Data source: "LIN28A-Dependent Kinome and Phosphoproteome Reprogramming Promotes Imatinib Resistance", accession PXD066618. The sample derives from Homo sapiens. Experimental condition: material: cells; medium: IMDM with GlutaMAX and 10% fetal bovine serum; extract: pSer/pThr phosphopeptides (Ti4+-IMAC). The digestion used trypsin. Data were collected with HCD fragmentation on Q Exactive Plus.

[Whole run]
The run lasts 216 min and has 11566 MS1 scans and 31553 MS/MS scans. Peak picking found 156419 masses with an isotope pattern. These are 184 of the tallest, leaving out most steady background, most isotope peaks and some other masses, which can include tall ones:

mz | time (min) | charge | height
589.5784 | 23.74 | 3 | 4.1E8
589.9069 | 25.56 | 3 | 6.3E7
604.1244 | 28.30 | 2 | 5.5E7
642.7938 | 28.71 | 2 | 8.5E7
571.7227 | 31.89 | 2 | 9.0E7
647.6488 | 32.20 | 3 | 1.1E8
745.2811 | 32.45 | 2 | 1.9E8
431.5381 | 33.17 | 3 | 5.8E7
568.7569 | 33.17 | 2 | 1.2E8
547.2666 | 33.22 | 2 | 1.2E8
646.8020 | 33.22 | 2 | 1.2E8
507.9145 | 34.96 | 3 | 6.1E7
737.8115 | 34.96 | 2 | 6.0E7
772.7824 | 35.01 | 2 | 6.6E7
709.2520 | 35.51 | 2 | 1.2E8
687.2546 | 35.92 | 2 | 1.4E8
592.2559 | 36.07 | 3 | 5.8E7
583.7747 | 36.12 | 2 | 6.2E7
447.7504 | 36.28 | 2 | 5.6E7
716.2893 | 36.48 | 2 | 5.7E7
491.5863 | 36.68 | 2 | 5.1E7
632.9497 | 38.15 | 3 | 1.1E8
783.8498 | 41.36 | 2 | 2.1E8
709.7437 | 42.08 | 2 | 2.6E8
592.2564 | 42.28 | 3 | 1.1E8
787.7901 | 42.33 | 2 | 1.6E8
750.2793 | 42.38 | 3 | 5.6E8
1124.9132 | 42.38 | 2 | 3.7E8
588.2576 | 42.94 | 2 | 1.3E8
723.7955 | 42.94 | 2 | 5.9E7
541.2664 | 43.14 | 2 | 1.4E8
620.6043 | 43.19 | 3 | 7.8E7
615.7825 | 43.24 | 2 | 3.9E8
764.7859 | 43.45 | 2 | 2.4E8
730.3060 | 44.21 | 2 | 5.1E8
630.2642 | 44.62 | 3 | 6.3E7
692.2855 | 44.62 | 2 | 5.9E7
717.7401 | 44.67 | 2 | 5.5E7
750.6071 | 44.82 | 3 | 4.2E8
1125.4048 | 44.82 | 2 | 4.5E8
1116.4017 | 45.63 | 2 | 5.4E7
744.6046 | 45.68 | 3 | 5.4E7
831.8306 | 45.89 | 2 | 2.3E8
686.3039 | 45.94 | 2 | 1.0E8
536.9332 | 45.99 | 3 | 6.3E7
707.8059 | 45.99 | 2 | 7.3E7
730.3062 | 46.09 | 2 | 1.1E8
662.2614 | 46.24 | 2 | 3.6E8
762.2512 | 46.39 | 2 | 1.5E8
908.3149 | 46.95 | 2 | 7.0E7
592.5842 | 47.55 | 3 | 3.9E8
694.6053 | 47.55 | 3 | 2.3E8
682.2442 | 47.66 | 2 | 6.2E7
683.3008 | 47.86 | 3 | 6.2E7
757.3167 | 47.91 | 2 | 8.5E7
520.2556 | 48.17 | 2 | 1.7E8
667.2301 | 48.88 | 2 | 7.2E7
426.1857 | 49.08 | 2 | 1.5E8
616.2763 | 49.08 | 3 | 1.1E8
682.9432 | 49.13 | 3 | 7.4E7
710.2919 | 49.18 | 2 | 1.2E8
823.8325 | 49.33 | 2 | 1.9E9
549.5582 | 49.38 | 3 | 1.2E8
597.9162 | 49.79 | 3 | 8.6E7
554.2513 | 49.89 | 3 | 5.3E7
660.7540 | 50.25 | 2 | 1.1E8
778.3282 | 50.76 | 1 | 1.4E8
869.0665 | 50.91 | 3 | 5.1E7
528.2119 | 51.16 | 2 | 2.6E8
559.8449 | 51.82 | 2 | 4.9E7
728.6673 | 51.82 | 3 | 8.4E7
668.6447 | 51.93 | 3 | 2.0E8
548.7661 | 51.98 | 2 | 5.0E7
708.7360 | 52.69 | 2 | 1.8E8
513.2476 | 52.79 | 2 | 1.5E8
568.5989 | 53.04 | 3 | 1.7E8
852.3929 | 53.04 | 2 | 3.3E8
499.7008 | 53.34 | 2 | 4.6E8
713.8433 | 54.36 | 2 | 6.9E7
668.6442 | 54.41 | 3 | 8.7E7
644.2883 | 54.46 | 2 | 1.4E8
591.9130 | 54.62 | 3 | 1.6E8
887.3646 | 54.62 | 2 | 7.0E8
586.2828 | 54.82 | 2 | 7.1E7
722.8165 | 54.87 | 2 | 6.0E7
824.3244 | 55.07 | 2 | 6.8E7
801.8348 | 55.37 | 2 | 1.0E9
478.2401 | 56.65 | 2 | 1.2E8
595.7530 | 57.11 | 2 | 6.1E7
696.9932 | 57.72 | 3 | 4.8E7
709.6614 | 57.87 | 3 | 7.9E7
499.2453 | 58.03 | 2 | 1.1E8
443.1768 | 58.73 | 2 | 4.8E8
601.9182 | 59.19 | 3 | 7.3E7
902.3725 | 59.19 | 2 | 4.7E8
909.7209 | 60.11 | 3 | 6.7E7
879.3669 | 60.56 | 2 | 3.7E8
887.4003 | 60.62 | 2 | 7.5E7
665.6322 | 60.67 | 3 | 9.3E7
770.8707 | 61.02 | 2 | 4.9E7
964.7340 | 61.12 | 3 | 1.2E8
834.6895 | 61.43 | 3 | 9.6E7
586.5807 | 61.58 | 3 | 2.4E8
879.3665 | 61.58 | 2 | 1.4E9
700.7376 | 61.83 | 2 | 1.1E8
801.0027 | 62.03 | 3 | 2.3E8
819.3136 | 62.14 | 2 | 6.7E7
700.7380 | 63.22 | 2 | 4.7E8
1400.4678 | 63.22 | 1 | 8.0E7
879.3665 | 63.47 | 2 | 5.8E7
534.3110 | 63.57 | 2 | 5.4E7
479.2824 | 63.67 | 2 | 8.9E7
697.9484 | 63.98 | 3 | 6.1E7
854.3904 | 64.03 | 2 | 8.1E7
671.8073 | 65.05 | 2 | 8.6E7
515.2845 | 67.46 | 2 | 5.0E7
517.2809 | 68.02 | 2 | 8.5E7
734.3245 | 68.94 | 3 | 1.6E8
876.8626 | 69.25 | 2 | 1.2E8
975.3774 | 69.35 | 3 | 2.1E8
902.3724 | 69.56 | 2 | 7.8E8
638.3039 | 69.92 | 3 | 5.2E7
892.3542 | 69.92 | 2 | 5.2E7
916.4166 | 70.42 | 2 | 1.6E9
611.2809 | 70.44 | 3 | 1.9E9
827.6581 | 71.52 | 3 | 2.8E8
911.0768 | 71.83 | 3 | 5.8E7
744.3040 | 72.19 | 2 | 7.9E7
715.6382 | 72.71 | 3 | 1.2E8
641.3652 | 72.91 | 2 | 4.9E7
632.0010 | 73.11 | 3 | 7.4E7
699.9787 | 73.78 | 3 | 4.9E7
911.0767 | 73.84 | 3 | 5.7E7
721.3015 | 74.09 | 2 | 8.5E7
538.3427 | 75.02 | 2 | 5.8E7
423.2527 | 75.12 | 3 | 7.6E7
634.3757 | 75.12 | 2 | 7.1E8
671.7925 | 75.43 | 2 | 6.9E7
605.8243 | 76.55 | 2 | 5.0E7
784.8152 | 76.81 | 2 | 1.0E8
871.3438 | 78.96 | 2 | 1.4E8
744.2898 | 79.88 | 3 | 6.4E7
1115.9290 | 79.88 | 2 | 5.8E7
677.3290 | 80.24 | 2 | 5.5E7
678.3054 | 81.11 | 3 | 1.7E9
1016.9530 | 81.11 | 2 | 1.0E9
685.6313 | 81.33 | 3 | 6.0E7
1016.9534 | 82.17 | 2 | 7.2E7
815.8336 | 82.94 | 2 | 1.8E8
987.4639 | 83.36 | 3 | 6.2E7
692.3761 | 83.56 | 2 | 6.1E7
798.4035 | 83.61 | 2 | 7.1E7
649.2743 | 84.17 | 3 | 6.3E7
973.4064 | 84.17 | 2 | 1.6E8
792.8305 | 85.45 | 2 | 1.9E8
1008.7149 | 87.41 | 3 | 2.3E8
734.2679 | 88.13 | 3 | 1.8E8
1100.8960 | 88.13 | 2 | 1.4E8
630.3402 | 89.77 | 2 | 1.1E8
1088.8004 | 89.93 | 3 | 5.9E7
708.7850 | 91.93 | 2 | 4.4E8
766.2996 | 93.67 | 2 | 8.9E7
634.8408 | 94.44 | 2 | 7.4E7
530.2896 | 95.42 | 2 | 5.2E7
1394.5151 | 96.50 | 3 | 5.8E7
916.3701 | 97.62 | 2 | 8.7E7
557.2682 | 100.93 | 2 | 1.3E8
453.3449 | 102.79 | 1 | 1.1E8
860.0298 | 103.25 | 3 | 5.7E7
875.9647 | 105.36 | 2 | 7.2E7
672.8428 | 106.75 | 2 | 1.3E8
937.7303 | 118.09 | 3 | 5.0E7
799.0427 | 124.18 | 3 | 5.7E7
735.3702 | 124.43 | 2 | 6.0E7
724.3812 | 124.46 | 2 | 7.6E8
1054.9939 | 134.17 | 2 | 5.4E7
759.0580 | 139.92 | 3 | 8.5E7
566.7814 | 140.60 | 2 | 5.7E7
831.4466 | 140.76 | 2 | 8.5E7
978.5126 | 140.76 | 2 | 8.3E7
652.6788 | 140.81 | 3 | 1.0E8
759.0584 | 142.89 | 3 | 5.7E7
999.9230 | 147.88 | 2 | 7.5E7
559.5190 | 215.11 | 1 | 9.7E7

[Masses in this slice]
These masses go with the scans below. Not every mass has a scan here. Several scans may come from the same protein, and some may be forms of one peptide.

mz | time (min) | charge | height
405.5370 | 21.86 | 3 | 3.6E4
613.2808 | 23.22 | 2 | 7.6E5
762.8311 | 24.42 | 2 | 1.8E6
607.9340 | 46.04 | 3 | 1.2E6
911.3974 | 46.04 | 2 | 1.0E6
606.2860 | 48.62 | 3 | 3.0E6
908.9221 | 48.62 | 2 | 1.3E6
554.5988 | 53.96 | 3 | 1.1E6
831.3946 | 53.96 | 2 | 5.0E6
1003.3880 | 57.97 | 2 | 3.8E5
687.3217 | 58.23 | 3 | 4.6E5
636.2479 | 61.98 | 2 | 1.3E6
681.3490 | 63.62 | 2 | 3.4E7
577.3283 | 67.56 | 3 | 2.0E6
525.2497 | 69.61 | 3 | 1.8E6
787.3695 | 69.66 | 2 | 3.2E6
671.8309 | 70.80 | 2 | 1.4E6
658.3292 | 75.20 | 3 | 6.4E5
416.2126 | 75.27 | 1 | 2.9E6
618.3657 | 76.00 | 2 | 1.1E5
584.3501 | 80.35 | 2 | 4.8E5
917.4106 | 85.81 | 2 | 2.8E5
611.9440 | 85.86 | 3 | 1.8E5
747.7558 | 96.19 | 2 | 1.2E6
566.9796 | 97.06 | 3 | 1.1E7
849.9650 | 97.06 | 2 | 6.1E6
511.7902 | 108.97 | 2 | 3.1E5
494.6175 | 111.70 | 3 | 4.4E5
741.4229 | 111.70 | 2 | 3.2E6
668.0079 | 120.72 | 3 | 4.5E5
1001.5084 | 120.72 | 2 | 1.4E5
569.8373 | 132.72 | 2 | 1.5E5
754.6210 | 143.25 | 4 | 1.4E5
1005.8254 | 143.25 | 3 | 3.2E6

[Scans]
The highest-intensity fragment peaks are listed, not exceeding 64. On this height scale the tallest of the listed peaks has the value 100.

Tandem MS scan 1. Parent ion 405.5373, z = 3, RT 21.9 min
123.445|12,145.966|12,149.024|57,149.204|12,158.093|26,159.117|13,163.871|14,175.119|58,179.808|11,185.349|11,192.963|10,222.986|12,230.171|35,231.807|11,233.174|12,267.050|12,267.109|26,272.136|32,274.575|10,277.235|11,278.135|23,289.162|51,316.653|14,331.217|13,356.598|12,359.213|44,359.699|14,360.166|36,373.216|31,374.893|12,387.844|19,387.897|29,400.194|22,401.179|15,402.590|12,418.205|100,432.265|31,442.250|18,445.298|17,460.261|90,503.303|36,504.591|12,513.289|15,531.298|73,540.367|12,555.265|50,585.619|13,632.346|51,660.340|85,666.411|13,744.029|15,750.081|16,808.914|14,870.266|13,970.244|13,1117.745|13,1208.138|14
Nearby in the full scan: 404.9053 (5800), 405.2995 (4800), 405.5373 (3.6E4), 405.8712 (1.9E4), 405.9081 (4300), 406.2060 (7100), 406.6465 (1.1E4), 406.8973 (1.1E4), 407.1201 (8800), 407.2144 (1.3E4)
Leading candidate: (tmt)-ETAEHENR (prob. 0.99)
From: Equilibrative nucleobase transporter 1 (SLC43A3, Q8NBI5)
Interpreted peaks:
175.12: y1 +R
289.16: y2 +N
418.21: y3 +E
555.27: y4 +H
278.14: y4^2
359.21: b1 +(tmt)-E
460.26: b2 +T
531.30: b3 +A
660.34: b4 +E
158.09: y1-NH3
272.14: y2-NH3
400.19: y3-H2O
401.18: y3-NH3
442.25: b2-H2O
513.29: b3-H2O
331.22: a1
432.27: a2
503.30: a3
632.35: a4
267.11: int(EH)
230.17: tag ion

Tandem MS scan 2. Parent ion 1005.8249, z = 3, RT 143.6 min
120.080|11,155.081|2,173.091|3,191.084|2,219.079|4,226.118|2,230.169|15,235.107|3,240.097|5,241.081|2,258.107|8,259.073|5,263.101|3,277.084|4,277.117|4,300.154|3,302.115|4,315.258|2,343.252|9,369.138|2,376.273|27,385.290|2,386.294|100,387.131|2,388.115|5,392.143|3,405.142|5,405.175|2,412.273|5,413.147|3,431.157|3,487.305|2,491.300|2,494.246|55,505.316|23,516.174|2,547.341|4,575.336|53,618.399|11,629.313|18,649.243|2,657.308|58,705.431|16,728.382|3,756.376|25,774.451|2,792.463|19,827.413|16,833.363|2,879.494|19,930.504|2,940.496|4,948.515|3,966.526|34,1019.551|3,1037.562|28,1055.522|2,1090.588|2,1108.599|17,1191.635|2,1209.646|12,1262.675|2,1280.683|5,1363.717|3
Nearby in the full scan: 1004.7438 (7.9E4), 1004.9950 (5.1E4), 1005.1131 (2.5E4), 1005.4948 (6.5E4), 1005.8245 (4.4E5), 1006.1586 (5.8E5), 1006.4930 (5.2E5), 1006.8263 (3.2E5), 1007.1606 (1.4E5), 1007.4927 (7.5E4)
Leading candidate: (tmt)-LC(triox)YVALDFEQEM(ox)ATAASSSSLEK(tmt) (prob. 0.90)
From: Actin, cytoplasmic 2 (ACTG1, P63261) (or a close relative)
Interpreted peaks:
376.27: y1 +K(tmt)
505.32: y2 +E
618.40: y3 +L
705.43: y4 +S
792.46: y5 +S
879.49: y6 +S
966.53: y7 +S
1037.56: y8 +A
1108.60: y9 +A
1209.65: y10 +T
1280.68: y11 +A
343.25: b1 +(tmt)-L
494.25: b2 +C(triox)
657.31: b3 +Y
756.38: b4 +V
827.41: b5 +A
940.50: b6 +L
1055.52: b7 +D
487.31: y2-H2O
774.45: y5-H2O
948.52: y7-H2O
1019.55: y8-H2O
1090.59: y9-H2O
1191.64: y10-H2O
1262.68: y11-H2O
1363.72: y12-CH4SO
315.26: a1
629.31: a3
728.38: a4
155.08: int(AT-H2O)
173.09: int(AT)
191.08: int(M(ox)A-CO)
219.08: int(M(ox)A)
235.11: int(DF-CO)
240.10: int(EQ-H2O)
258.11: int(EQ)
259.07: int(EM(ox)-H2O)
263.10: int(DF)
277.08: int(EM(ox))
277.12: int(FE)
300.15: int(ALD)
387.13: int(QEM(ox)-H2O)
392.14: int(DFE)
405.14: int(QEM(ox))
405.18: int(FEQ)
120.08: immonium F
230.17: tag ion

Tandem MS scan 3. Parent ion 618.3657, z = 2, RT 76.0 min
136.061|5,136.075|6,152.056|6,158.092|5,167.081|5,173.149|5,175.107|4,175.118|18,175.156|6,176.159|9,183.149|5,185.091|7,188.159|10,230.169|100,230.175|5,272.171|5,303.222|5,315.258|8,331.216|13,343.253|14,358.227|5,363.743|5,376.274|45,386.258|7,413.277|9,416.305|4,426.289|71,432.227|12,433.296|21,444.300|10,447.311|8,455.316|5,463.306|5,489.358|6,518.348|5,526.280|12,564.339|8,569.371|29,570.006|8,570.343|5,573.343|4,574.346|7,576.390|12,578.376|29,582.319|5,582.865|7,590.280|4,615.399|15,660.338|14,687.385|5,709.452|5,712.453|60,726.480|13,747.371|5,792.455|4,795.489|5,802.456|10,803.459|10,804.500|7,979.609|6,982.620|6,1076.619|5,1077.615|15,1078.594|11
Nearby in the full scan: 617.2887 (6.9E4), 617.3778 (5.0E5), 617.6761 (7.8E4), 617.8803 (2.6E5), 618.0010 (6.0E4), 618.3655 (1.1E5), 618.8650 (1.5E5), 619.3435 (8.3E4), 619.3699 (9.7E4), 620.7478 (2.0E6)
Leading candidate: (tmt)-SDLDSLK(tmt) (prob. 0.90)
From: Triokinase/FMN cyclase (TKFC, Q3LXA3)
Interpreted peaks:
376.27: y1 +K(tmt)
489.36: y2 +L
576.39: y3 +S
804.50: y5 +LD
432.23: b2 +(tmt)-SD
660.34: b4 +LD
747.37: b5 +S
230.17: tag ion

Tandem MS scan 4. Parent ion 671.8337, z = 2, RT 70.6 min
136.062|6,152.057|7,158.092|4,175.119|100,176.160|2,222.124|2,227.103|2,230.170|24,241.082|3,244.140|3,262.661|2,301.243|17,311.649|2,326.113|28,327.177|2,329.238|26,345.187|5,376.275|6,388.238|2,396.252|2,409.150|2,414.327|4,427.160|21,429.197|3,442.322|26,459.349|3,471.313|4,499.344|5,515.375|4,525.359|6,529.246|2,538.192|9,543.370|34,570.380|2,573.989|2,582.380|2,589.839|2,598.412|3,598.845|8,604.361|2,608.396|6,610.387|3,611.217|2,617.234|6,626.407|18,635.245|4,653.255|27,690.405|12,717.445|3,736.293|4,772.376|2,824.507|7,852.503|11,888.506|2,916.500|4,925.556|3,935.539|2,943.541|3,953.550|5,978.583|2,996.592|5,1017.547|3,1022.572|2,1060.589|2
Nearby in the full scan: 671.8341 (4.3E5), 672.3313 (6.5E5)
Leading candidate: (tmt)-VLTM(ox)PETC(triox)R (prob. 0.90)
From: 26S proteasome non-ATPase regulatory subunit 1 (PSMD1, Q99460)
Interpreted peaks:
175.12: y1 +R
326.11: y2 +C(triox)
427.16: y3 +T
653.26: y5 +PE
329.24: b1 +(tmt)-V
442.32: b2 +L
543.37: b3 +T
690.41: b4 +M(ox)
916.50: b6 +PE
1017.55: b7 +T
158.09: y1-NH3
409.15: y3-H2O
538.19: y4-H2O
635.25: y5-H2O
736.29: y6-CH4SO
525.36: b3-H2O
626.41: b4-CH4SO
852.50: b6-CH4SO
953.55: b7-CH4SO
301.24: a1
414.33: a2
515.38: a3
888.51: a6
227.10: int(PE)
230.17: tag ion

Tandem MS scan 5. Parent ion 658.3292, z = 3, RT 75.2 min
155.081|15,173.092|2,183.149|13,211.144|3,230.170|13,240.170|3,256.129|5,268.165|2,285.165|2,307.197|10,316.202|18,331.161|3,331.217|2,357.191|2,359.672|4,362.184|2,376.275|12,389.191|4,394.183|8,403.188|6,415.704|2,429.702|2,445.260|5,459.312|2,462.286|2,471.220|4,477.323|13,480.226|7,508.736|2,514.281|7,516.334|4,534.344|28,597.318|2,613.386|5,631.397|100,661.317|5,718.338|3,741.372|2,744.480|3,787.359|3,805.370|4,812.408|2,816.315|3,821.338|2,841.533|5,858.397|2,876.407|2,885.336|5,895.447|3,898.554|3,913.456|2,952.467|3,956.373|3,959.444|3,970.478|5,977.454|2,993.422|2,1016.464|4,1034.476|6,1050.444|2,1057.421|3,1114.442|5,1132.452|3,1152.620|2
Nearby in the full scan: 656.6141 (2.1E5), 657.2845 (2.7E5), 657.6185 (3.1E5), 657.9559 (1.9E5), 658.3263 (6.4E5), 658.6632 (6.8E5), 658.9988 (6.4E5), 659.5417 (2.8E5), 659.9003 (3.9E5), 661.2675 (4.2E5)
Leading candidate: (tmt)-TNS(ph)M(ox)GSATGPLPGTK(tmt) (prob. 0.99)
From: Zinc finger protein 609 (ZNF609, O15014)
Interpreted peaks:
376.28: y1 +K(tmt)
477.32: y2 +T
534.34: y3 +G
631.40: y4 +P
316.20: y4^2
744.48: y5 +L
841.53: y6 +P
898.55: y7 +G
331.22: b1 +(tmt)-T
445.26: b2 +N
816.32: b5 +S(ph)M(ox)G
1132.45: b9
459.31: y2-H2O
516.33: y3-H2O
613.39: y4-H2O
307.20: y4-H2O^2
514.28: b3-H3PO4
661.32: b4-H3PO4
718.34: b5-H3PO4
805.37: b6-H3PO4
885.34: b6-H2O
876.41: b7-H3PO4
956.37: b7-H2O
977.45: b8-H3PO4
1057.42: b8-H2O
1034.48: b9-H3PO4
1114.44: b9-H2O
155.08: int(GP)
173.09: int(AT)
183.15: int(PL-CO)
211.14: int(PL)
256.13: int(TGP)
268.17: int(GPL)
230.17: tag ion

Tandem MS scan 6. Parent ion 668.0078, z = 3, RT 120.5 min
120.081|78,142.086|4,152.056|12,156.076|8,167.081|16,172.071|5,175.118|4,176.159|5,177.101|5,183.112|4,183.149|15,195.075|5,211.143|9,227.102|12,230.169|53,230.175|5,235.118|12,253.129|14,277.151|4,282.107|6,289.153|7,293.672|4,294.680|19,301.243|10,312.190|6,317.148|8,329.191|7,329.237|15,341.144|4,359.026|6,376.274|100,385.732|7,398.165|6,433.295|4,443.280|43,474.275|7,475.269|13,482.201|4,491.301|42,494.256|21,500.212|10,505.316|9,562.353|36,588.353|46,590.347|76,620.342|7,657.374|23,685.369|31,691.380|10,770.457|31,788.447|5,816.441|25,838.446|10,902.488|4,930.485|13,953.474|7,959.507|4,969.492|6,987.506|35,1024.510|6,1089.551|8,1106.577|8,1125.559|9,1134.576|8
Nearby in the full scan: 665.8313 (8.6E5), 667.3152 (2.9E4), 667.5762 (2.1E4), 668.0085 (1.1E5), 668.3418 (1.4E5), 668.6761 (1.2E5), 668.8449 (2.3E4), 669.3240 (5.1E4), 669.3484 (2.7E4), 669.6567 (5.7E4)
Leading candidate: (tmt)-VNFPENGFLS(ph)PDK(tmt) (prob. 0.99)
From: DnaJ homolog subfamily A member 1 (DNAJA1, P31689)
Interpreted peaks:
376.27: y1 +K(tmt)
491.30: y2 +D
588.35: y3 +P
294.68: y3^2
329.24: b1 +(tmt)-V
443.28: b2 +N
590.35: b3 +F
816.44: b5 +PE
930.49: b6 +N
987.51: b7 +G
1134.58: b8 +F
474.28: y2-NH3
657.37: y4-H3PO4
329.19: y4-H3PO4^2
770.46: y5-H3PO4
385.73: y5-H3PO4^2
969.49: b7-H2O
301.24: a1
562.35: a3
788.45: a5
902.49: a6
959.51: a7
1106.58: a8
172.07: int(NG)
227.10: int(PE)
341.14: int(PEN)
398.17: int(PENG)
120.08: immonium F
230.17: tag ion

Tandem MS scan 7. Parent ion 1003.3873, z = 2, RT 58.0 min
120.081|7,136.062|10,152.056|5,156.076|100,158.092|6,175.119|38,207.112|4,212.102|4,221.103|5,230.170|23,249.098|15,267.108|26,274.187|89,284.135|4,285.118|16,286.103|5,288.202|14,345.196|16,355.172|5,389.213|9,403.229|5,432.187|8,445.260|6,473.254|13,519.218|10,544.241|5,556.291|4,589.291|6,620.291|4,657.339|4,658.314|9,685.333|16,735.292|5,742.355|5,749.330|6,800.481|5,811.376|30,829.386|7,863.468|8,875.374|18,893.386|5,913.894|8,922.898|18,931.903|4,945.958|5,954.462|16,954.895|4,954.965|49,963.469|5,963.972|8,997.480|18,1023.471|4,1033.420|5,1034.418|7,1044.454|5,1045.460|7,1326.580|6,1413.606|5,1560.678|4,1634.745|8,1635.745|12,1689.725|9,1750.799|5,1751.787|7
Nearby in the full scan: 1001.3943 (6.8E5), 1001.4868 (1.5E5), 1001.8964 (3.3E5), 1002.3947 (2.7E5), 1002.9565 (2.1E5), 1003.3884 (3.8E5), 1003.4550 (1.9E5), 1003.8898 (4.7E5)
Leading candidate: (tmt)-DQM(ox)EGS(ph)PNSSESFEH (prob. 0.80) or (tmt)-DQM(ox)EGSPNS(ph)SESFEH (prob. 0.15)
These differ only in where the modification sits.
From: Protein PRRC2C (PRRC2C, Q9Y520)
Interpreted peaks (top candidate):
156.08: y1 +H
285.12: y2 +E
432.19: y3 +F
519.22: y4 +S
735.29: y6 +SE
1033.42: y9 +PNS
345.20: b1 +(tmt)-D
473.25: b2 +Q
620.29: b3 +M(ox)
749.33: b4 +E
267.11: y2-H2O
556.29: b3-CH4SO
685.33: b4-CH4SO
742.36: b5-CH4SO
875.37: b6-H3PO4
445.26: a2
120.08: immonium F
230.17: tag ion

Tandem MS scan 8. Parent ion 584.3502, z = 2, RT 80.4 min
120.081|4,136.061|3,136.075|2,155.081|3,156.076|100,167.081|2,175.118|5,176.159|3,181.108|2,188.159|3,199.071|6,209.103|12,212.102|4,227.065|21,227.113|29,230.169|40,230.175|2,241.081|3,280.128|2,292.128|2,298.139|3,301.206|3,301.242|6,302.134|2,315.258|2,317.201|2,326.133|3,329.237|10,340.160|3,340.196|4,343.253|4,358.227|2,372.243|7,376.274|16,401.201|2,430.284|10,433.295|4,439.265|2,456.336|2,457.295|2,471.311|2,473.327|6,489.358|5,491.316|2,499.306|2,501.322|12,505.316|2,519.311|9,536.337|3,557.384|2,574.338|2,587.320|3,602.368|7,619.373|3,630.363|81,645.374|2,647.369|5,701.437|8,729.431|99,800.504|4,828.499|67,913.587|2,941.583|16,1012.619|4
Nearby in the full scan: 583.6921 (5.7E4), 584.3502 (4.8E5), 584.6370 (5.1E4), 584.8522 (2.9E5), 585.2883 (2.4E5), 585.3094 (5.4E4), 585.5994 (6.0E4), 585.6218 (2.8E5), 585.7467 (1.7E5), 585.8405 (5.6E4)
Leading candidate: (tmt)-VTAEVVLAH (prob. 0.99)
From: Dolichyl-diphosphooligosaccharide--protein glycosyltransferase subunit 1 (RPN1, P04843)
Interpreted peaks:
156.08: y1 +H
227.11: y2 +A
340.20: y3 +L
439.27: y4 +V
329.24: b1 +(tmt)-V
430.28: b2 +T
501.32: b3 +A
630.36: b4 +E
729.43: b5 +V
828.50: b6 +V
941.58: b7 +L
1012.62: b8 +A
209.10: y2-H2O
301.24: a1
473.33: a3
602.37: a4
701.44: a5
800.50: a6
913.59: a7
302.13: int(TAE)
401.20: int(TAEV)
230.17: tag ion

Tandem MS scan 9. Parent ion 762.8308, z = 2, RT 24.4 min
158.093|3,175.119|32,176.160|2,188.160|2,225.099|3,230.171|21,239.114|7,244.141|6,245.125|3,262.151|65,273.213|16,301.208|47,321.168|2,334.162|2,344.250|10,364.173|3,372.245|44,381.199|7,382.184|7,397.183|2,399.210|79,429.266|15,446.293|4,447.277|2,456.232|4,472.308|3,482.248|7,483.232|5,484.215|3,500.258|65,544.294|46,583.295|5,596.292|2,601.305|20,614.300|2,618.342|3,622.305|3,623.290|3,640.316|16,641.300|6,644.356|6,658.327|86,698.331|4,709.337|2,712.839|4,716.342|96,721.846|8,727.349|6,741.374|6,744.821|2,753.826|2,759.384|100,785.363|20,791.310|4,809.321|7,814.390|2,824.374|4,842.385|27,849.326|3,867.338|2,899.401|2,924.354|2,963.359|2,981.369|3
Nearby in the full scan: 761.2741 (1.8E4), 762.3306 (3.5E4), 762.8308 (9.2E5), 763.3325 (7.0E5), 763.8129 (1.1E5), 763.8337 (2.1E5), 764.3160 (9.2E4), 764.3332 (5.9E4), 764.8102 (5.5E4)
Leading candidate: (tmt)-AAGDGDC(triox)GTTHSR (prob. 0.90)
From: Triokinase/FMN cyclase (TKFC, Q3LXA3)
Interpreted peaks:
175.12: y1 +R
262.15: y2 +S
399.21: y3 +H
500.26: y4 +T
658.33: y6 +GT
809.32: y7 +C(triox)
981.37: y9 +GD
301.21: b1 +(tmt)-A
372.25: b2 +A
429.27: b3 +G
544.29: b4 +D
716.34: b6 +GD
867.34: b7 +C(triox)
924.35: b8 +G
158.09: y1-NH3
244.14: y2-H2O
245.13: y2-NH3
381.20: y3-H2O
382.18: y3-NH3
482.25: y4-H2O
483.23: y4-NH3
640.32: y6-H2O
641.30: y6-NH3
791.31: y7-H2O
963.36: y9-H2O
698.33: b6-H2O
849.33: b7-H2O
273.21: a1
344.25: a2
753.83: parent-H2O^2
225.10: int(HS)
239.11: int(TH)
397.18: int(GTTH)
230.17: tag ion

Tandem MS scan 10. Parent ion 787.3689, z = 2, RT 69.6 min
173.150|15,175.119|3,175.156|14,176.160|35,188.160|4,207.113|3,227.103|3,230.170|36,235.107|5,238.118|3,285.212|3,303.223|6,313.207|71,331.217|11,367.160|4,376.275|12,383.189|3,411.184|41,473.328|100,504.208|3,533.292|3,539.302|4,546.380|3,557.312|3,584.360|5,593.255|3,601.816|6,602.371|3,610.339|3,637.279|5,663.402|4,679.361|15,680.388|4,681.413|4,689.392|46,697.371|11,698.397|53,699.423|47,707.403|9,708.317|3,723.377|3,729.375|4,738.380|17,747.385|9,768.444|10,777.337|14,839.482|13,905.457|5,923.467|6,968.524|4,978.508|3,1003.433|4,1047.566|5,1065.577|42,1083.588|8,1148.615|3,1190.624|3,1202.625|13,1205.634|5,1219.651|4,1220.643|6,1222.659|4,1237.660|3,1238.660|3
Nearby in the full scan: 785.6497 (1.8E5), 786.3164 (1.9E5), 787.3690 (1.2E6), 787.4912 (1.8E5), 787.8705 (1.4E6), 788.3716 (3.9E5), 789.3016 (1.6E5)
Leading candidate: (tmt)-T(ph)PEAS(ph)PEPK(tmt) (prob. 0.99)
From: 26S proteasome non-ATPase regulatory subunit 1 (PSMD1, Q99460)
Interpreted peaks:
376.28: y1 +K(tmt)
473.33: y2 +P
602.37: y3 +E
699.42: y4 +P
411.18: b1 +(tmt)-T(ph)
637.28: b3 +PE
708.32: b4 +A
584.36: y3-H2O
681.41: y4-H2O
768.44: y5-H3PO4
839.48: y6-H3PO4
968.52: y7-H3PO4
1065.58: y8-H3PO4
533.29: y8-H3PO4^2
539.30: b3-H3PO4
610.34: b4-H3PO4
777.34: b5-H3PO4
1003.43: b7-H3PO4
383.19: a1
738.38: parent-H3PO4^2
227.10: int(PE)
230.17: tag ion

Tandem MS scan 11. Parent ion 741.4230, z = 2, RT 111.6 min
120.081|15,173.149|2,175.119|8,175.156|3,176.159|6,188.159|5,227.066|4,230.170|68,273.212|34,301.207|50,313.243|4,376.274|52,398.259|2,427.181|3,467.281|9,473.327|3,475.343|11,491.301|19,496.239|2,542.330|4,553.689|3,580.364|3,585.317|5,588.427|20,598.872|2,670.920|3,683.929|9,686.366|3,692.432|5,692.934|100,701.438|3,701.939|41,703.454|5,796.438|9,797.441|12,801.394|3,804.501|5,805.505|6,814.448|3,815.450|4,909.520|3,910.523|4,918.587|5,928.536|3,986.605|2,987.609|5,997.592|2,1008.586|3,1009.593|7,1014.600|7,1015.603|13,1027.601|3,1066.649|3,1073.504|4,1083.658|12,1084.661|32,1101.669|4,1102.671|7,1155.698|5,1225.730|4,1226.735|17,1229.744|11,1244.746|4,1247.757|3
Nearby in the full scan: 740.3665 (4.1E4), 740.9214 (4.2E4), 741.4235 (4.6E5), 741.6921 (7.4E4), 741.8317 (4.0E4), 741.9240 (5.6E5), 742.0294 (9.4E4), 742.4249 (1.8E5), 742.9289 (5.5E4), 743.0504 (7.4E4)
Leading candidate: (tmt)-APS(ph)LTDLVK(tmt) (prob. 0.98)
From: Zinc finger protein 609 (ZNF609, O15014)
Interpreted peaks:
376.27: y1 +K(tmt)
475.34: y2 +V
588.43: y3 +L
703.45: y4 +D
804.50: y5 +T
301.21: b1 +(tmt)-A
398.26: b2 +P
986.61: y7-H3PO4
1083.66: y8-H3PO4
542.33: y8-H3PO4^2
467.28: b3-H3PO4
580.36: b4-H3PO4
796.44: b6-H3PO4
909.52: b7-H3PO4
1008.59: b8-H3PO4
273.21: a1
692.43: parent-H3PO4^2
230.17: tag ion

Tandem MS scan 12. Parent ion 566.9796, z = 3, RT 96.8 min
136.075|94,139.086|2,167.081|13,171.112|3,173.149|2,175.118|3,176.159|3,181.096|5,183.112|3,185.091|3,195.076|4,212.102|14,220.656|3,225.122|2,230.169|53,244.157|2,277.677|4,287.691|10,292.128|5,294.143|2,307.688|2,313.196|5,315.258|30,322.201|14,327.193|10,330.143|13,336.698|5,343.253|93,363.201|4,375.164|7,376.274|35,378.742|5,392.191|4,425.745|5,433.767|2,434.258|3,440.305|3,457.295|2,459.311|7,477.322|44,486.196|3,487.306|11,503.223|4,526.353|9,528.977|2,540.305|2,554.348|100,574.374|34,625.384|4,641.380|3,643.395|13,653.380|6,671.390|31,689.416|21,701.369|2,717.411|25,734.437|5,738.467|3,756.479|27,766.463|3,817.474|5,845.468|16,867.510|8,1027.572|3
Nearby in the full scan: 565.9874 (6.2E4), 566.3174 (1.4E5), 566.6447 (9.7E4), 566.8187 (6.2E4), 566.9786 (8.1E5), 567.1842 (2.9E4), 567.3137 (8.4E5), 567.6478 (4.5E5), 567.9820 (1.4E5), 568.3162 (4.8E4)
Leading candidate: (tmt)-IPNYQLS(ph)PTK(tmt) (prob. 0.99)
From: Nibrin (NBN, O60934)
Interpreted peaks:
376.27: y1 +K(tmt)
477.32: y2 +T
574.37: y3 +P
287.69: y3^2
343.25: b1 +(tmt)-I
440.31: b2 +P
554.35: b3 +N
717.41: b4 +Y
845.47: b5 +Q
459.31: y2-H2O
643.40: y4-H3PO4
322.20: y4-H3PO4^2
756.48: y5-H3PO4
378.74: y5-H3PO4^2
1027.57: b7-H3PO4
315.26: a1
526.35: a3
689.42: a4
817.47: a5
212.10: int(PN)
292.13: int(YQ)
375.16: int(PNY)
503.22: int(PNYQ)
136.08: immonium Y
230.17: tag ion

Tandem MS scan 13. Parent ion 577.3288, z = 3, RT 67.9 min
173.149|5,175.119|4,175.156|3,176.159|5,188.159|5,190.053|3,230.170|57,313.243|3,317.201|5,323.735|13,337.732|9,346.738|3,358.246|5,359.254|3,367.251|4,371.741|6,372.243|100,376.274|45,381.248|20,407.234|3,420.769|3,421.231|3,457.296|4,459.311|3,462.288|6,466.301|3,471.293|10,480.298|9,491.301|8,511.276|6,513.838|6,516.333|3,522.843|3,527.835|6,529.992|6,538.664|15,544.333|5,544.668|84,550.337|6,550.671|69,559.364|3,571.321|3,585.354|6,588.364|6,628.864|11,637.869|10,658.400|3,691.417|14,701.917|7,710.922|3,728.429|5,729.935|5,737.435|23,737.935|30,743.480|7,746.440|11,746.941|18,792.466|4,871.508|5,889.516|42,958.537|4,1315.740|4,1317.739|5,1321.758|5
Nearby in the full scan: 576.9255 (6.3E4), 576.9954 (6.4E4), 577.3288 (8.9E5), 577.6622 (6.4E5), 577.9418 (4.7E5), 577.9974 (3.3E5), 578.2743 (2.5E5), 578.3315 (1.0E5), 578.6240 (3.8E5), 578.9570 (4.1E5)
Leading candidate: (tmt)-SK(tmt)S(ph)PTISDK(tmt) (prob. 0.99)
From: Zinc finger protein 609 (ZNF609, O15014)
Interpreted peaks:
376.27: y1 +K(tmt)
491.30: y2 +D
691.42: y4 +IS
792.47: y5 +T
889.52: y6 +P
317.20: b1 +(tmt)-S
337.73: b2^2 +K(tmt)
421.23: b3^2 +S(ph)
871.51: y6-H2O
958.54: y7-H3PO4
658.40: y8-H3PO4^2
743.48: b3-H3PO4
372.24: b3-H3PO4^2
420.77: b4-H3PO4^2
471.29: b5-H3PO4^2
511.28: b5-H2O^2
527.84: b6-H3PO4^2
628.86: b8-H3PO4^2
544.67: parent-H3PO4^3
571.32: parent-H2O^3
230.17: tag ion

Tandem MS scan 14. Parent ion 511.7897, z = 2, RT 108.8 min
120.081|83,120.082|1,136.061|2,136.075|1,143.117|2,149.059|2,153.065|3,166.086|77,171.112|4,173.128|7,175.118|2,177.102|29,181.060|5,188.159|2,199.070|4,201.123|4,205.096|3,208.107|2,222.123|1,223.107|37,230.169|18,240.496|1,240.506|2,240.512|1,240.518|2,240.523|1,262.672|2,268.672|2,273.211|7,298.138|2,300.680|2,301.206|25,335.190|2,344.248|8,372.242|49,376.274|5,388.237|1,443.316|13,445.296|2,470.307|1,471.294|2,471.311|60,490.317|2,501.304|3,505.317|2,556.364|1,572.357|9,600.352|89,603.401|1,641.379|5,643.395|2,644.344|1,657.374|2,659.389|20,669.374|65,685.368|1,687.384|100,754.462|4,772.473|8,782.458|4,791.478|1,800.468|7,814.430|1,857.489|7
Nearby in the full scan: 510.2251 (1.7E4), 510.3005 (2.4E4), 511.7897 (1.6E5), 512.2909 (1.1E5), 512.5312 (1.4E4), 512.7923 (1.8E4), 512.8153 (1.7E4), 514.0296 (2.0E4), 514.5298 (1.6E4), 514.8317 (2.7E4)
Leading candidate: (tmt)-AAVESLGF (prob. 0.99)
From: 26S proteasome non-ATPase regulatory subunit 1 (PSMD1, Q99460)
Interpreted peaks:
166.09: y1 +F
223.11: y2 +G
301.21: b1 +(tmt)-A
372.24: b2 +A
471.31: b3 +V
600.35: b4 +E
687.38: b5 +S
800.47: b6 +L
857.49: b7 +G
205.10: y2-H2O
669.37: b5-H2O
782.46: b6-H2O
273.21: a1
344.25: a2
443.32: a3
572.36: a4
659.39: a5
772.47: a6
143.12: int(AV-CO)
171.11: int(AV)
173.13: int(SL-CO)
201.12: int(SL)
120.08: immonium F
230.17: tag ion

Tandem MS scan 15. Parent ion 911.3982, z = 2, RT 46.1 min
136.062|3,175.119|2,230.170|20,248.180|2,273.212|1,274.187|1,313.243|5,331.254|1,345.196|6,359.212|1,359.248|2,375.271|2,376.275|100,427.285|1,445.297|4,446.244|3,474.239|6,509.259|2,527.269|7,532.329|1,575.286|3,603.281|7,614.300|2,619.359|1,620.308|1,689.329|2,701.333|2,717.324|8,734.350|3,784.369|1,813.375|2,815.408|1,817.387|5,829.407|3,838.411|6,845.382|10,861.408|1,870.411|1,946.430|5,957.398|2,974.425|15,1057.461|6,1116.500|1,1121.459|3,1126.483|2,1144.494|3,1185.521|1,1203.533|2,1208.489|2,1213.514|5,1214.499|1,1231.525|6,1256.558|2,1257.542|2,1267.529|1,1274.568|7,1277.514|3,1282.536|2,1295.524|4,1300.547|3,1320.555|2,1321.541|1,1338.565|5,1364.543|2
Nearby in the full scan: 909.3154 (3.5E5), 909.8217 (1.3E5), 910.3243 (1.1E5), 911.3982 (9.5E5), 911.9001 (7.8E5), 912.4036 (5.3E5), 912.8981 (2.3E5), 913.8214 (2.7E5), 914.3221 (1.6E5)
Leading candidate: (tmt)-DEENQEM(ox)SSC(triox)K(tmt) (prob. 0.90)
From: Nibrin (NBN, O60934)
Interpreted peaks:
376.28: y1 +K(tmt)
527.27: y2 +C(triox)
614.30: y3 +S
701.33: y4 +S
345.20: b1 +(tmt)-D
474.24: b2 +E
603.28: b3 +E
717.32: b4 +N
845.38: b5 +Q
974.43: b6 +E
1121.46: b7 +M(ox)
1208.49: b8 +S
1295.52: b9 +S
359.25: y1-NH3
509.26: y2-H2O
784.37: y5-CH4SO
957.40: b6-NH3
1057.46: b7-CH4SO
1144.49: b8-CH4SO
1231.53: b9-CH4SO
1277.51: b9-H2O
446.24: a2
575.29: a3
689.33: a4
817.39: a5
946.43: a6
1267.53: a9
230.17: tag ion

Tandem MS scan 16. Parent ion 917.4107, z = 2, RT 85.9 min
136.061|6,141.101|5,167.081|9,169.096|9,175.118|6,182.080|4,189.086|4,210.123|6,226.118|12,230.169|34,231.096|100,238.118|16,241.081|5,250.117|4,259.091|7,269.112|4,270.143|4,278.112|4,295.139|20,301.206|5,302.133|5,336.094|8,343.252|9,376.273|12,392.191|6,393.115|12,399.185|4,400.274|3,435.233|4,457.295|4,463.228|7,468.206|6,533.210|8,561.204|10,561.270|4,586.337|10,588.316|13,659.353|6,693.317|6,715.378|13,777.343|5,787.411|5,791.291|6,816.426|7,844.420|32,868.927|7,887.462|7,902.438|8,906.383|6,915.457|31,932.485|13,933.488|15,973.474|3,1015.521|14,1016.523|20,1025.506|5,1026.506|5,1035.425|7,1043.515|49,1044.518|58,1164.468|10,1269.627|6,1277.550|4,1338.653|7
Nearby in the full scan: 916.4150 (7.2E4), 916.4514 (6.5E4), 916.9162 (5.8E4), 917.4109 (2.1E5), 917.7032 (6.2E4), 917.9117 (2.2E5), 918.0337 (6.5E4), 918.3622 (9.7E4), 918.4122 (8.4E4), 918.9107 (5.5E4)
Leading candidate: (tmt)-LGGEEEAQPQS(ph)PAPD (prob. 0.99)
From: Rab-interacting lysosomal protein (RILP, Q96NA2)
Interpreted peaks:
231.10: y2 +PD
302.13: y3 +A
399.19: y4 +P
791.29: y7 +PQS(ph)
343.25: b1 +(tmt)-L
400.27: b2 +G
457.30: b3 +G
586.34: b4 +E
715.38: b5 +E
844.42: b6 +E
915.46: b7 +A
1043.52: b8 +Q
468.21: y5-H3PO4
693.32: y7-H3PO4
1025.51: b8-H2O
816.43: a6
887.46: a7
1015.52: a8
336.09: int(S(ph)PA)
393.12: int(PQS(ph))
561.20: int(PQS(ph)PA)
230.17: tag ion
1026.51: b8-H2O isotope
1044.52: b8 isotope

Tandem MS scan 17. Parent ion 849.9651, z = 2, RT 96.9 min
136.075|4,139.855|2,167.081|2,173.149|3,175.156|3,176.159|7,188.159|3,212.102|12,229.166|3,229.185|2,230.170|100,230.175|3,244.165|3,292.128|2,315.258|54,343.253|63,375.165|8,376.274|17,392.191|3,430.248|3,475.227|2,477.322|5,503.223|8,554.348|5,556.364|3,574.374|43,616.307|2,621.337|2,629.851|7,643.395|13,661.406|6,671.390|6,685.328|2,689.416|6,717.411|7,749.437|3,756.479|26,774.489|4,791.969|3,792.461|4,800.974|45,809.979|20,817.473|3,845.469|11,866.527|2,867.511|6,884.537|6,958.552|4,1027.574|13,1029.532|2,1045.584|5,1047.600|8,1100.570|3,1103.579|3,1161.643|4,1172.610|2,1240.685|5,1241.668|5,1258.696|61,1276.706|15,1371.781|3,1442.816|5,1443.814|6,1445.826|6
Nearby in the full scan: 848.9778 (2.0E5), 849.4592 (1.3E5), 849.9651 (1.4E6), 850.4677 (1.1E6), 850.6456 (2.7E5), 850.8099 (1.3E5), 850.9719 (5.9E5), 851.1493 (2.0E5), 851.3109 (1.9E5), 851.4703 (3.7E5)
The same neutral mass as scan 12, in a different charge state and at about the same time. The peaks in common include that scan's b1, b3, b4, b5, y1, y2 and y3.
Leading candidate: (tmt)-IPNYQLS(ph)PTK(tmt) (prob. 0.99)
From: Nibrin (NBN, O60934)
Interpreted peaks:
376.27: y1 +K(tmt)
477.32: y2 +T
574.37: y3 +P
343.25: b1 +(tmt)-I
554.35: b3 +PN
717.41: b4 +Y
845.47: b5 +Q
958.55: b6 +L
556.36: y3-H2O
643.40: y4-H3PO4
756.48: y5-H3PO4
884.54: y6-H3PO4
1047.60: y7-H3PO4
1161.64: y8-H3PO4
1258.70: y9-H3PO4
629.85: y9-H3PO4^2
1027.57: b7-H3PO4
315.26: a1
689.42: a4
817.47: a5
800.97: parent-H3PO4^2
212.10: int(PN)
292.13: int(YQ)
375.17: int(PNY)
503.22: int(PNYQ)
616.31: int(PNYQL)
136.08: immonium Y
230.17: tag ion

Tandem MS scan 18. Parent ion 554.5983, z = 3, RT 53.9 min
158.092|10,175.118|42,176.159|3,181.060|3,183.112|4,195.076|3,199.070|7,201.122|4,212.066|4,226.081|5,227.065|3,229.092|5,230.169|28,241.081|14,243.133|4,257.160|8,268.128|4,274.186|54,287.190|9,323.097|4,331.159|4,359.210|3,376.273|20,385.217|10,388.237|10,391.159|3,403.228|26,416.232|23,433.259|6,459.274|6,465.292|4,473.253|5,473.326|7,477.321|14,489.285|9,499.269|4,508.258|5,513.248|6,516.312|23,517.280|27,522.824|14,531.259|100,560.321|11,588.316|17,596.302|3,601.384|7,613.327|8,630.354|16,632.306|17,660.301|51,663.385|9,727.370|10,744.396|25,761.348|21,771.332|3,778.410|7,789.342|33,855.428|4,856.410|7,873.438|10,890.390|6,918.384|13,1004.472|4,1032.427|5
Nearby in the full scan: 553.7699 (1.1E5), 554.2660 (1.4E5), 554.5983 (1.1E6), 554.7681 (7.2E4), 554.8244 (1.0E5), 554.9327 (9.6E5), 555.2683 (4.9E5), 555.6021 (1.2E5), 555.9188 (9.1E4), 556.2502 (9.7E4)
Leading candidate: (tmt)-GEDEEENNLEVR (prob. 0.99)
From: Dolichyl-diphosphooligosaccharide--protein glycosyltransferase subunit 1 (RPN1, P04843)
Interpreted peaks:
175.12: y1 +R
274.19: y2 +V
403.23: y3 +E
516.31: y4 +L
630.35: y5 +N
744.40: y6 +N
873.44: y7 +E
287.19: b1 +(tmt)-G
416.23: b2 +E
531.26: b3 +D
660.30: b4 +E
789.34: b5 +E
918.38: b6 +E
1032.43: b7 +N
158.09: y1-NH3
257.16: y2-NH3
385.22: y3-H2O
613.33: y5-NH3
727.37: y6-NH3
855.43: y7-H2O
856.41: y7-NH3
513.25: b3-H2O
771.33: b5-H2O
388.24: a2
632.31: a4
761.35: a5
890.39: a6
229.09: int(NN)
243.13: int(LE)
230.17: tag ion

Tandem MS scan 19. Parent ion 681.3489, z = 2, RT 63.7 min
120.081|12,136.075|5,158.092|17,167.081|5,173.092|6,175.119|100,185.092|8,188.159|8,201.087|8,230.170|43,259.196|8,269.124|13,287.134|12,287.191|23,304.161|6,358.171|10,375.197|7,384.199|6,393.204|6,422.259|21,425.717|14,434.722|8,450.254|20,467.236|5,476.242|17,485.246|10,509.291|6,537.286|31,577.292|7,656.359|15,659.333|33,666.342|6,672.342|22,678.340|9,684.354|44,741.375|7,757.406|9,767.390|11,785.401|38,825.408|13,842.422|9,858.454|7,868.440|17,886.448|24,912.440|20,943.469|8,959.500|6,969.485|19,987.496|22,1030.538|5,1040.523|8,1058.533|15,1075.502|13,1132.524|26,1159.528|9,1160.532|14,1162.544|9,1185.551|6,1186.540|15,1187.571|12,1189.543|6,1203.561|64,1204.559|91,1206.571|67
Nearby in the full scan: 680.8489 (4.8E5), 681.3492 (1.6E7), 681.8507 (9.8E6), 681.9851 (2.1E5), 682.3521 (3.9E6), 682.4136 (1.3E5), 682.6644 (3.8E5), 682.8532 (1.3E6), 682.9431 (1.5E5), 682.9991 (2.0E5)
Leading candidate: (tmt)-GYSFTTTAER (prob. 0.99)
From: Actin, cytoplasmic 2 (ACTG1, P63261) (or a close relative)
Interpreted peaks:
175.12: y1 +R
304.16: y2 +E
375.20: y3 +A
476.24: y4 +T
577.29: y5 +T
678.34: y6 +T
825.41: y7 +F
912.44: y8 +S
1075.50: y9 +Y
287.19: b1 +(tmt)-G
450.25: b2 +Y
537.29: b3 +S
684.35: b4 +F
785.40: b5 +T
886.45: b6 +T
987.50: b7 +T
1058.53: b8 +A
1187.57: b9 +E
158.09: y1-NH3
287.13: y2-NH3
358.17: y3-NH3
666.34: b4-H2O
767.39: b5-H2O
868.44: b6-H2O
969.49: b7-H2O
1040.52: b8-H2O
259.20: a1
422.26: a2
509.29: a3
656.36: a4
757.41: a5
858.45: a6
959.50: a7
1030.54: a8
672.34: parent-H2O^2
173.09: int(TA)
201.09: int(AE)
120.08: immonium F
136.08: immonium Y
230.17: tag ion

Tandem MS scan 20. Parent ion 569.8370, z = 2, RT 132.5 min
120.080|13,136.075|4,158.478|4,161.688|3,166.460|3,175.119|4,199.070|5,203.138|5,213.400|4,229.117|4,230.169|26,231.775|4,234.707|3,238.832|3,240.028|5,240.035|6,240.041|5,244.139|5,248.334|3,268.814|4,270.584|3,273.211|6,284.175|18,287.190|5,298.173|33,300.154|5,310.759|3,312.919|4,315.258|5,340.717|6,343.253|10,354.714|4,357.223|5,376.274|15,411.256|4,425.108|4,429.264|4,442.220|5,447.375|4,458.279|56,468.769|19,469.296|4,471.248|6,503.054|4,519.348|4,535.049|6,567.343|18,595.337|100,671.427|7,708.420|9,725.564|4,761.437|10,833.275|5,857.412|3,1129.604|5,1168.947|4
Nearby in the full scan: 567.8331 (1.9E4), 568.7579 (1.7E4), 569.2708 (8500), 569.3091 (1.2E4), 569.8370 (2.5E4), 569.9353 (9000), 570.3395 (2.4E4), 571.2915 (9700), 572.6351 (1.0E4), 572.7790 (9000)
Leading candidate: (tmt)-IDHILDAL (prob. 0.70) or something else (prob. 0.30)
From: Dolichyl-diphosphooligosaccharide--protein glycosyltransferase subunit 1 (RPN1, P04843), if the peptide is right
Interpreted peaks:
203.14: y2 +AL
343.25: b1 +(tmt)-I
458.28: b2 +D
595.34: b3 +H
708.42: b4 +I
354.71: b4^2
411.26: b5^2 +L
468.77: b6^2 +D
300.15: y3-H2O
315.26: a1
567.34: a3
229.12: int(LD)
230.17: tag ion

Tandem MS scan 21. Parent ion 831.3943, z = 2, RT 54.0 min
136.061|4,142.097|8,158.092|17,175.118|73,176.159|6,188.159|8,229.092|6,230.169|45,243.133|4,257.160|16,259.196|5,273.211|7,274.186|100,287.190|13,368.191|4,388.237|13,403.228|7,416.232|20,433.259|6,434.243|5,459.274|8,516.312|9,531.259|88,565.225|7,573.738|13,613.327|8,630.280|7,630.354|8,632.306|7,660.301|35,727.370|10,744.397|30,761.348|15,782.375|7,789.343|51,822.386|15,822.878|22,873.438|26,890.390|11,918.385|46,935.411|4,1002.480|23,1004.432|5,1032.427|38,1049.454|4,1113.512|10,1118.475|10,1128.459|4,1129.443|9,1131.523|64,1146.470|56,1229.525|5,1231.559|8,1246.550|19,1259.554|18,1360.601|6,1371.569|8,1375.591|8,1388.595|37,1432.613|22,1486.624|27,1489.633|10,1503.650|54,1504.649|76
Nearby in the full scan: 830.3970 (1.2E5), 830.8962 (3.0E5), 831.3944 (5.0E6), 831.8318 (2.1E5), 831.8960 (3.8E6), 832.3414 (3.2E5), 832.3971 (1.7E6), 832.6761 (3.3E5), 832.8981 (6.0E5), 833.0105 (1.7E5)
The same neutral mass as scan 18, at another charge and at about the same time. Shared peaks include that scan's b7, y1, y2, y3, y4, y5, y6 and y7.
Leading candidate: (tmt)-GEDEEENNLEVR (prob. 0.99)
From: Dolichyl-diphosphooligosaccharide--protein glycosyltransferase subunit 1 (RPN1, P04843)
Interpreted peaks:
175.12: y1 +R
274.19: y2 +V
403.23: y3 +E
516.31: y4 +L
630.35: y5 +N
744.40: y6 +N
873.44: y7 +E
1002.48: y8 +E
1131.52: y9 +E
1246.55: y10 +D
1375.59: y11 +E
287.19: b1 +(tmt)-G
416.23: b2 +E
531.26: b3 +D
660.30: b4 +E
789.34: b5 +E
918.39: b6 +E
1032.43: b7 +N
1146.47: b8 +N
1259.55: b9 +L
1388.60: b10 +E
158.09: y1-NH3
257.16: y2-NH3
613.33: y5-NH3
727.37: y6-NH3
1113.51: y9-H2O
1229.53: y10-NH3
1128.46: b8-H2O
1129.44: b8-NH3
1371.57: b10-NH3
259.20: a1
388.24: a2
632.31: a4
761.35: a5
890.39: a6
1004.43: a7
1118.48: a8
1231.56: a9
1360.60: a10
822.39: parent-H2O^2
822.88: parent-NH3^2
229.09: int(NN)
243.13: int(LE)
230.17: tag ion

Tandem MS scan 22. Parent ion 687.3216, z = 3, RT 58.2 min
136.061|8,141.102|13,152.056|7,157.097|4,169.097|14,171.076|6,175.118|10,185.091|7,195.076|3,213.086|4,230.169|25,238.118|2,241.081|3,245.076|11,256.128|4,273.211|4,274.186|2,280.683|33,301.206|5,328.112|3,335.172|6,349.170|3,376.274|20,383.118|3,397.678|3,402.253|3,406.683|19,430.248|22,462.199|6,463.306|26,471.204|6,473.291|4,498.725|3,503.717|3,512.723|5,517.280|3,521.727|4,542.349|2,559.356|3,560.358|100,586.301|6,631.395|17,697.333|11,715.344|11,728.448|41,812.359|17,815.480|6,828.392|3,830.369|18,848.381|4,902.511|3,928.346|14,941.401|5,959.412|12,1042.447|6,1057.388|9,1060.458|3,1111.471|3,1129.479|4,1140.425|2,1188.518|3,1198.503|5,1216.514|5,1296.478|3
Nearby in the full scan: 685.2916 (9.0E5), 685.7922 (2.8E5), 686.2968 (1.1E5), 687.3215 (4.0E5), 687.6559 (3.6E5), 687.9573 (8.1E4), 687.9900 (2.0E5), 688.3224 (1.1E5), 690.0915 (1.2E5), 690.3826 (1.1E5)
Leading candidate: (tmt)-AESS(ph)EDETSSPAPSK(tmt) (prob. 0.98)
From: Rab-interacting lysosomal protein (RILP, Q96NA2)
Interpreted peaks:
376.27: y1 +K(tmt)
463.31: y2 +S
560.36: y3 +P
280.68: y3^2
631.40: y4 +A
728.45: y5 +P
815.48: y6 +S
902.51: y7 +S
301.21: b1 +(tmt)-A
430.25: b2 +E
517.28: b3 +S
928.35: b6 +S(ph)ED
1057.39: b7 +E
542.35: y3-H2O
586.30: b4-H3PO4
715.34: b5-H3PO4
830.37: b6-H3PO4
959.41: b7-H3PO4
1060.46: b8-H3PO4
1140.43: b8-H2O
273.21: a1
402.25: a2
141.10: int(PA-CO)
157.10: int(SP-CO)
169.10: int(PA)
185.09: int(SP)
238.12: int(SPA-H2O)
245.08: int(ED)
256.13: int(SPA)
230.17: tag ion

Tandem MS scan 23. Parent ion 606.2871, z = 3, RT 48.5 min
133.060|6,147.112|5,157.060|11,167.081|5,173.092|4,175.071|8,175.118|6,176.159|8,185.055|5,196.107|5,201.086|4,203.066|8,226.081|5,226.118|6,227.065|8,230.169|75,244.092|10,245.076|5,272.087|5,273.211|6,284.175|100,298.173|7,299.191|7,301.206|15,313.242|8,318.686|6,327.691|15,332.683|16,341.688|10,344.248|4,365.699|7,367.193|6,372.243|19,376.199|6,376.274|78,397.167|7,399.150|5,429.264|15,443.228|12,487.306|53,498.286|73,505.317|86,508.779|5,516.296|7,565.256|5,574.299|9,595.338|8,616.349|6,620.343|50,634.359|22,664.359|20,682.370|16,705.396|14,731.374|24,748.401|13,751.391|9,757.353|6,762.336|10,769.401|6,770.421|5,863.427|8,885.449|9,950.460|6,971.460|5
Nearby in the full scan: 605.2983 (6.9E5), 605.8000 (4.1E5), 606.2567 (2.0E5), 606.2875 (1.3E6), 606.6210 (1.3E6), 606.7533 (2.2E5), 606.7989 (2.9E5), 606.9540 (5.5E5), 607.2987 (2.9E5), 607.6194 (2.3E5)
Leading candidate: (tmt)-AAGS(ph)PSSSDQDEK(tmt) (prob. 0.95)
From: Protein PRRC2C (PRRC2C, Q9Y520)
Interpreted peaks:
376.27: y1 +K(tmt)
505.32: y2 +E
620.34: y3 +D
748.40: y4 +Q
863.43: y5 +D
950.46: y6 +S
301.21: b1 +(tmt)-A
372.24: b2 +A
429.26: b3 +G
487.31: y2-H2O
731.37: y4-NH3
365.70: y4-H2O^2
498.29: b4-H3PO4
595.34: b5-H3PO4
682.37: b6-H3PO4
762.34: b6-H2O
769.40: b7-H3PO4
971.46: b9-H3PO4
273.21: a1
344.25: a2
157.06: int(SS-H2O)
175.07: int(SS)
185.06: int(SD-H2O)
203.07: int(SD)
227.07: int(DE-H2O)
244.09: int(DQ)
245.08: int(DE)
230.17: tag ion

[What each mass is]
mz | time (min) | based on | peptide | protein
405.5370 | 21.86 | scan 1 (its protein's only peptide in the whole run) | (tmt)-ETAEHENR | SLC43A3 (rests on one peptide)
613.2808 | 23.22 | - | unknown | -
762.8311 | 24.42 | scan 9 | (tmt)-AAGDGDC(triox)GTTHSR | TKFC
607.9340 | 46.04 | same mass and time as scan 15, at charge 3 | (tmt)-DEENQEM(ox)SSC(triox)K(tmt) | NBN
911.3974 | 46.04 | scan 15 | (tmt)-DEENQEM(ox)SSC(triox)K(tmt) | NBN
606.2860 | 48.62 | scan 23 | (tmt)-AAGS(ph)PSSSDQDEK(tmt) | PRRC2C
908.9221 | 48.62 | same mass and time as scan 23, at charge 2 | (tmt)-AAGS(ph)PSSSDQDEK(tmt) | PRRC2C
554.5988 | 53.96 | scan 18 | (tmt)-GEDEEENNLEVR | RPN1
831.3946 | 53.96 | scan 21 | (tmt)-GEDEEENNLEVR | RPN1
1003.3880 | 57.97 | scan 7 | (tmt)-DQM(ox)EGS(ph)PNSSESFEH (site uncertain) | PRRC2C
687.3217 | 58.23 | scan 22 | (tmt)-AESS(ph)EDETSSPAPSK(tmt) | RILP
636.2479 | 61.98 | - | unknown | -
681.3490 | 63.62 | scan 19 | (tmt)-GYSFTTTAER | ACTG1 (or a close relative)
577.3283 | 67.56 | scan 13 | (tmt)-SK(tmt)S(ph)PTISDK(tmt) | ZNF609
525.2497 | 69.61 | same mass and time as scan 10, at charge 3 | (tmt)-T(ph)PEAS(ph)PEPK(tmt) | PSMD1
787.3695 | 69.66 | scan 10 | (tmt)-T(ph)PEAS(ph)PEPK(tmt) | PSMD1
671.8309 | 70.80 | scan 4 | (tmt)-VLTM(ox)PETC(triox)R | PSMD1
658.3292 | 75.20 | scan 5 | (tmt)-TNS(ph)M(ox)GSATGPLPGTK(tmt) | ZNF609
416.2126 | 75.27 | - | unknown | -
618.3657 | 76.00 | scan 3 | (tmt)-SDLDSLK(tmt) | TKFC
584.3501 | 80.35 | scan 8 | (tmt)-VTAEVVLAH | RPN1
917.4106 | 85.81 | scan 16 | (tmt)-LGGEEEAQPQS(ph)PAPD | RILP
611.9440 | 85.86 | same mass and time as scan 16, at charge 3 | (tmt)-LGGEEEAQPQS(ph)PAPD | RILP
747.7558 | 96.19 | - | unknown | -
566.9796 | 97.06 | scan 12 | (tmt)-IPNYQLS(ph)PTK(tmt) | NBN
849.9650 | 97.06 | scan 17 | (tmt)-IPNYQLS(ph)PTK(tmt) | NBN
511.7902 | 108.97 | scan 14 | (tmt)-AAVESLGF | PSMD1
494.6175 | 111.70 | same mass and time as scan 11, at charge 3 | (tmt)-APS(ph)LTDLVK(tmt) | ZNF609
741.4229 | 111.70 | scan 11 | (tmt)-APS(ph)LTDLVK(tmt) | ZNF609
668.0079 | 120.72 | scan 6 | (tmt)-VNFPENGFLS(ph)PDK(tmt) | DNAJA1
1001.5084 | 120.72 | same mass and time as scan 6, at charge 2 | (tmt)-VNFPENGFLS(ph)PDK(tmt) | DNAJA1
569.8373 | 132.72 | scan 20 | (tmt)-IDHILDAL (uncertain) | RPN1, if the peptide is right
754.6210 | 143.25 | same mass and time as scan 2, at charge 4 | (tmt)-LC(triox)YVALDFEQEM(ox)ATAASSSSLEK(tmt) | ACTG1 (or a close relative)
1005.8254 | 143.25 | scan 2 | (tmt)-LC(triox)YVALDFEQEM(ox)ATAASSSSLEK(tmt) | ACTG1 (or a close relative)

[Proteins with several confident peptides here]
- Scans 2 and 19: 2 peptides of Actin, cytoplasmic 2 (ACTG1, P63261). These scans cover residues 197-206 and 216-238 of its 375 residues. Each could also come from a close relative.
- Scans 3 and 9: 2 peptides of Triokinase/FMN cyclase (TKFC, Q3LXA3). These scans cover residues 40-46 and 398-410 of its 575 residues.
- Scans 4, 10 and 14: 3 peptides of 26S proteasome non-ATPase regulatory subunit 1 (PSMD1, Q99460). These scans cover residues 311-319, 617-624 and 891-899 of its 953 residues.
- Scans 5, 11 and 13: 3 peptides of Zinc finger protein 609 (ZNF609, O15014). These scans cover residues 465-479, 1053-1061 and 1311-1319 of its 1411 residues.
- Scans 7 and 23: 2 peptides of Protein PRRC2C (PRRC2C, Q9Y520). These scans cover residues 184-196 and 774-788 of its 2896 residues.
- Scans 8, 18 and 21: 2 peptides of Dolichyl-diphosphooligosaccharide--protein glycosyltransferase subunit 1 (RPN1, P04843). These scans cover residues 49-57 and 90-101 of its 607 residues. Scan 20 may belong here too.
- Scans 12, 15 and 17: 2 peptides of Nibrin (NBN, O60934). These scans cover residues 426-435 and 469-479 of its 754 residues.
- Scans 16 and 22: 2 peptides of Rab-interacting lysosomal protein (RILP, Q96NA2). These scans cover residues 352-381 of its 401 residues.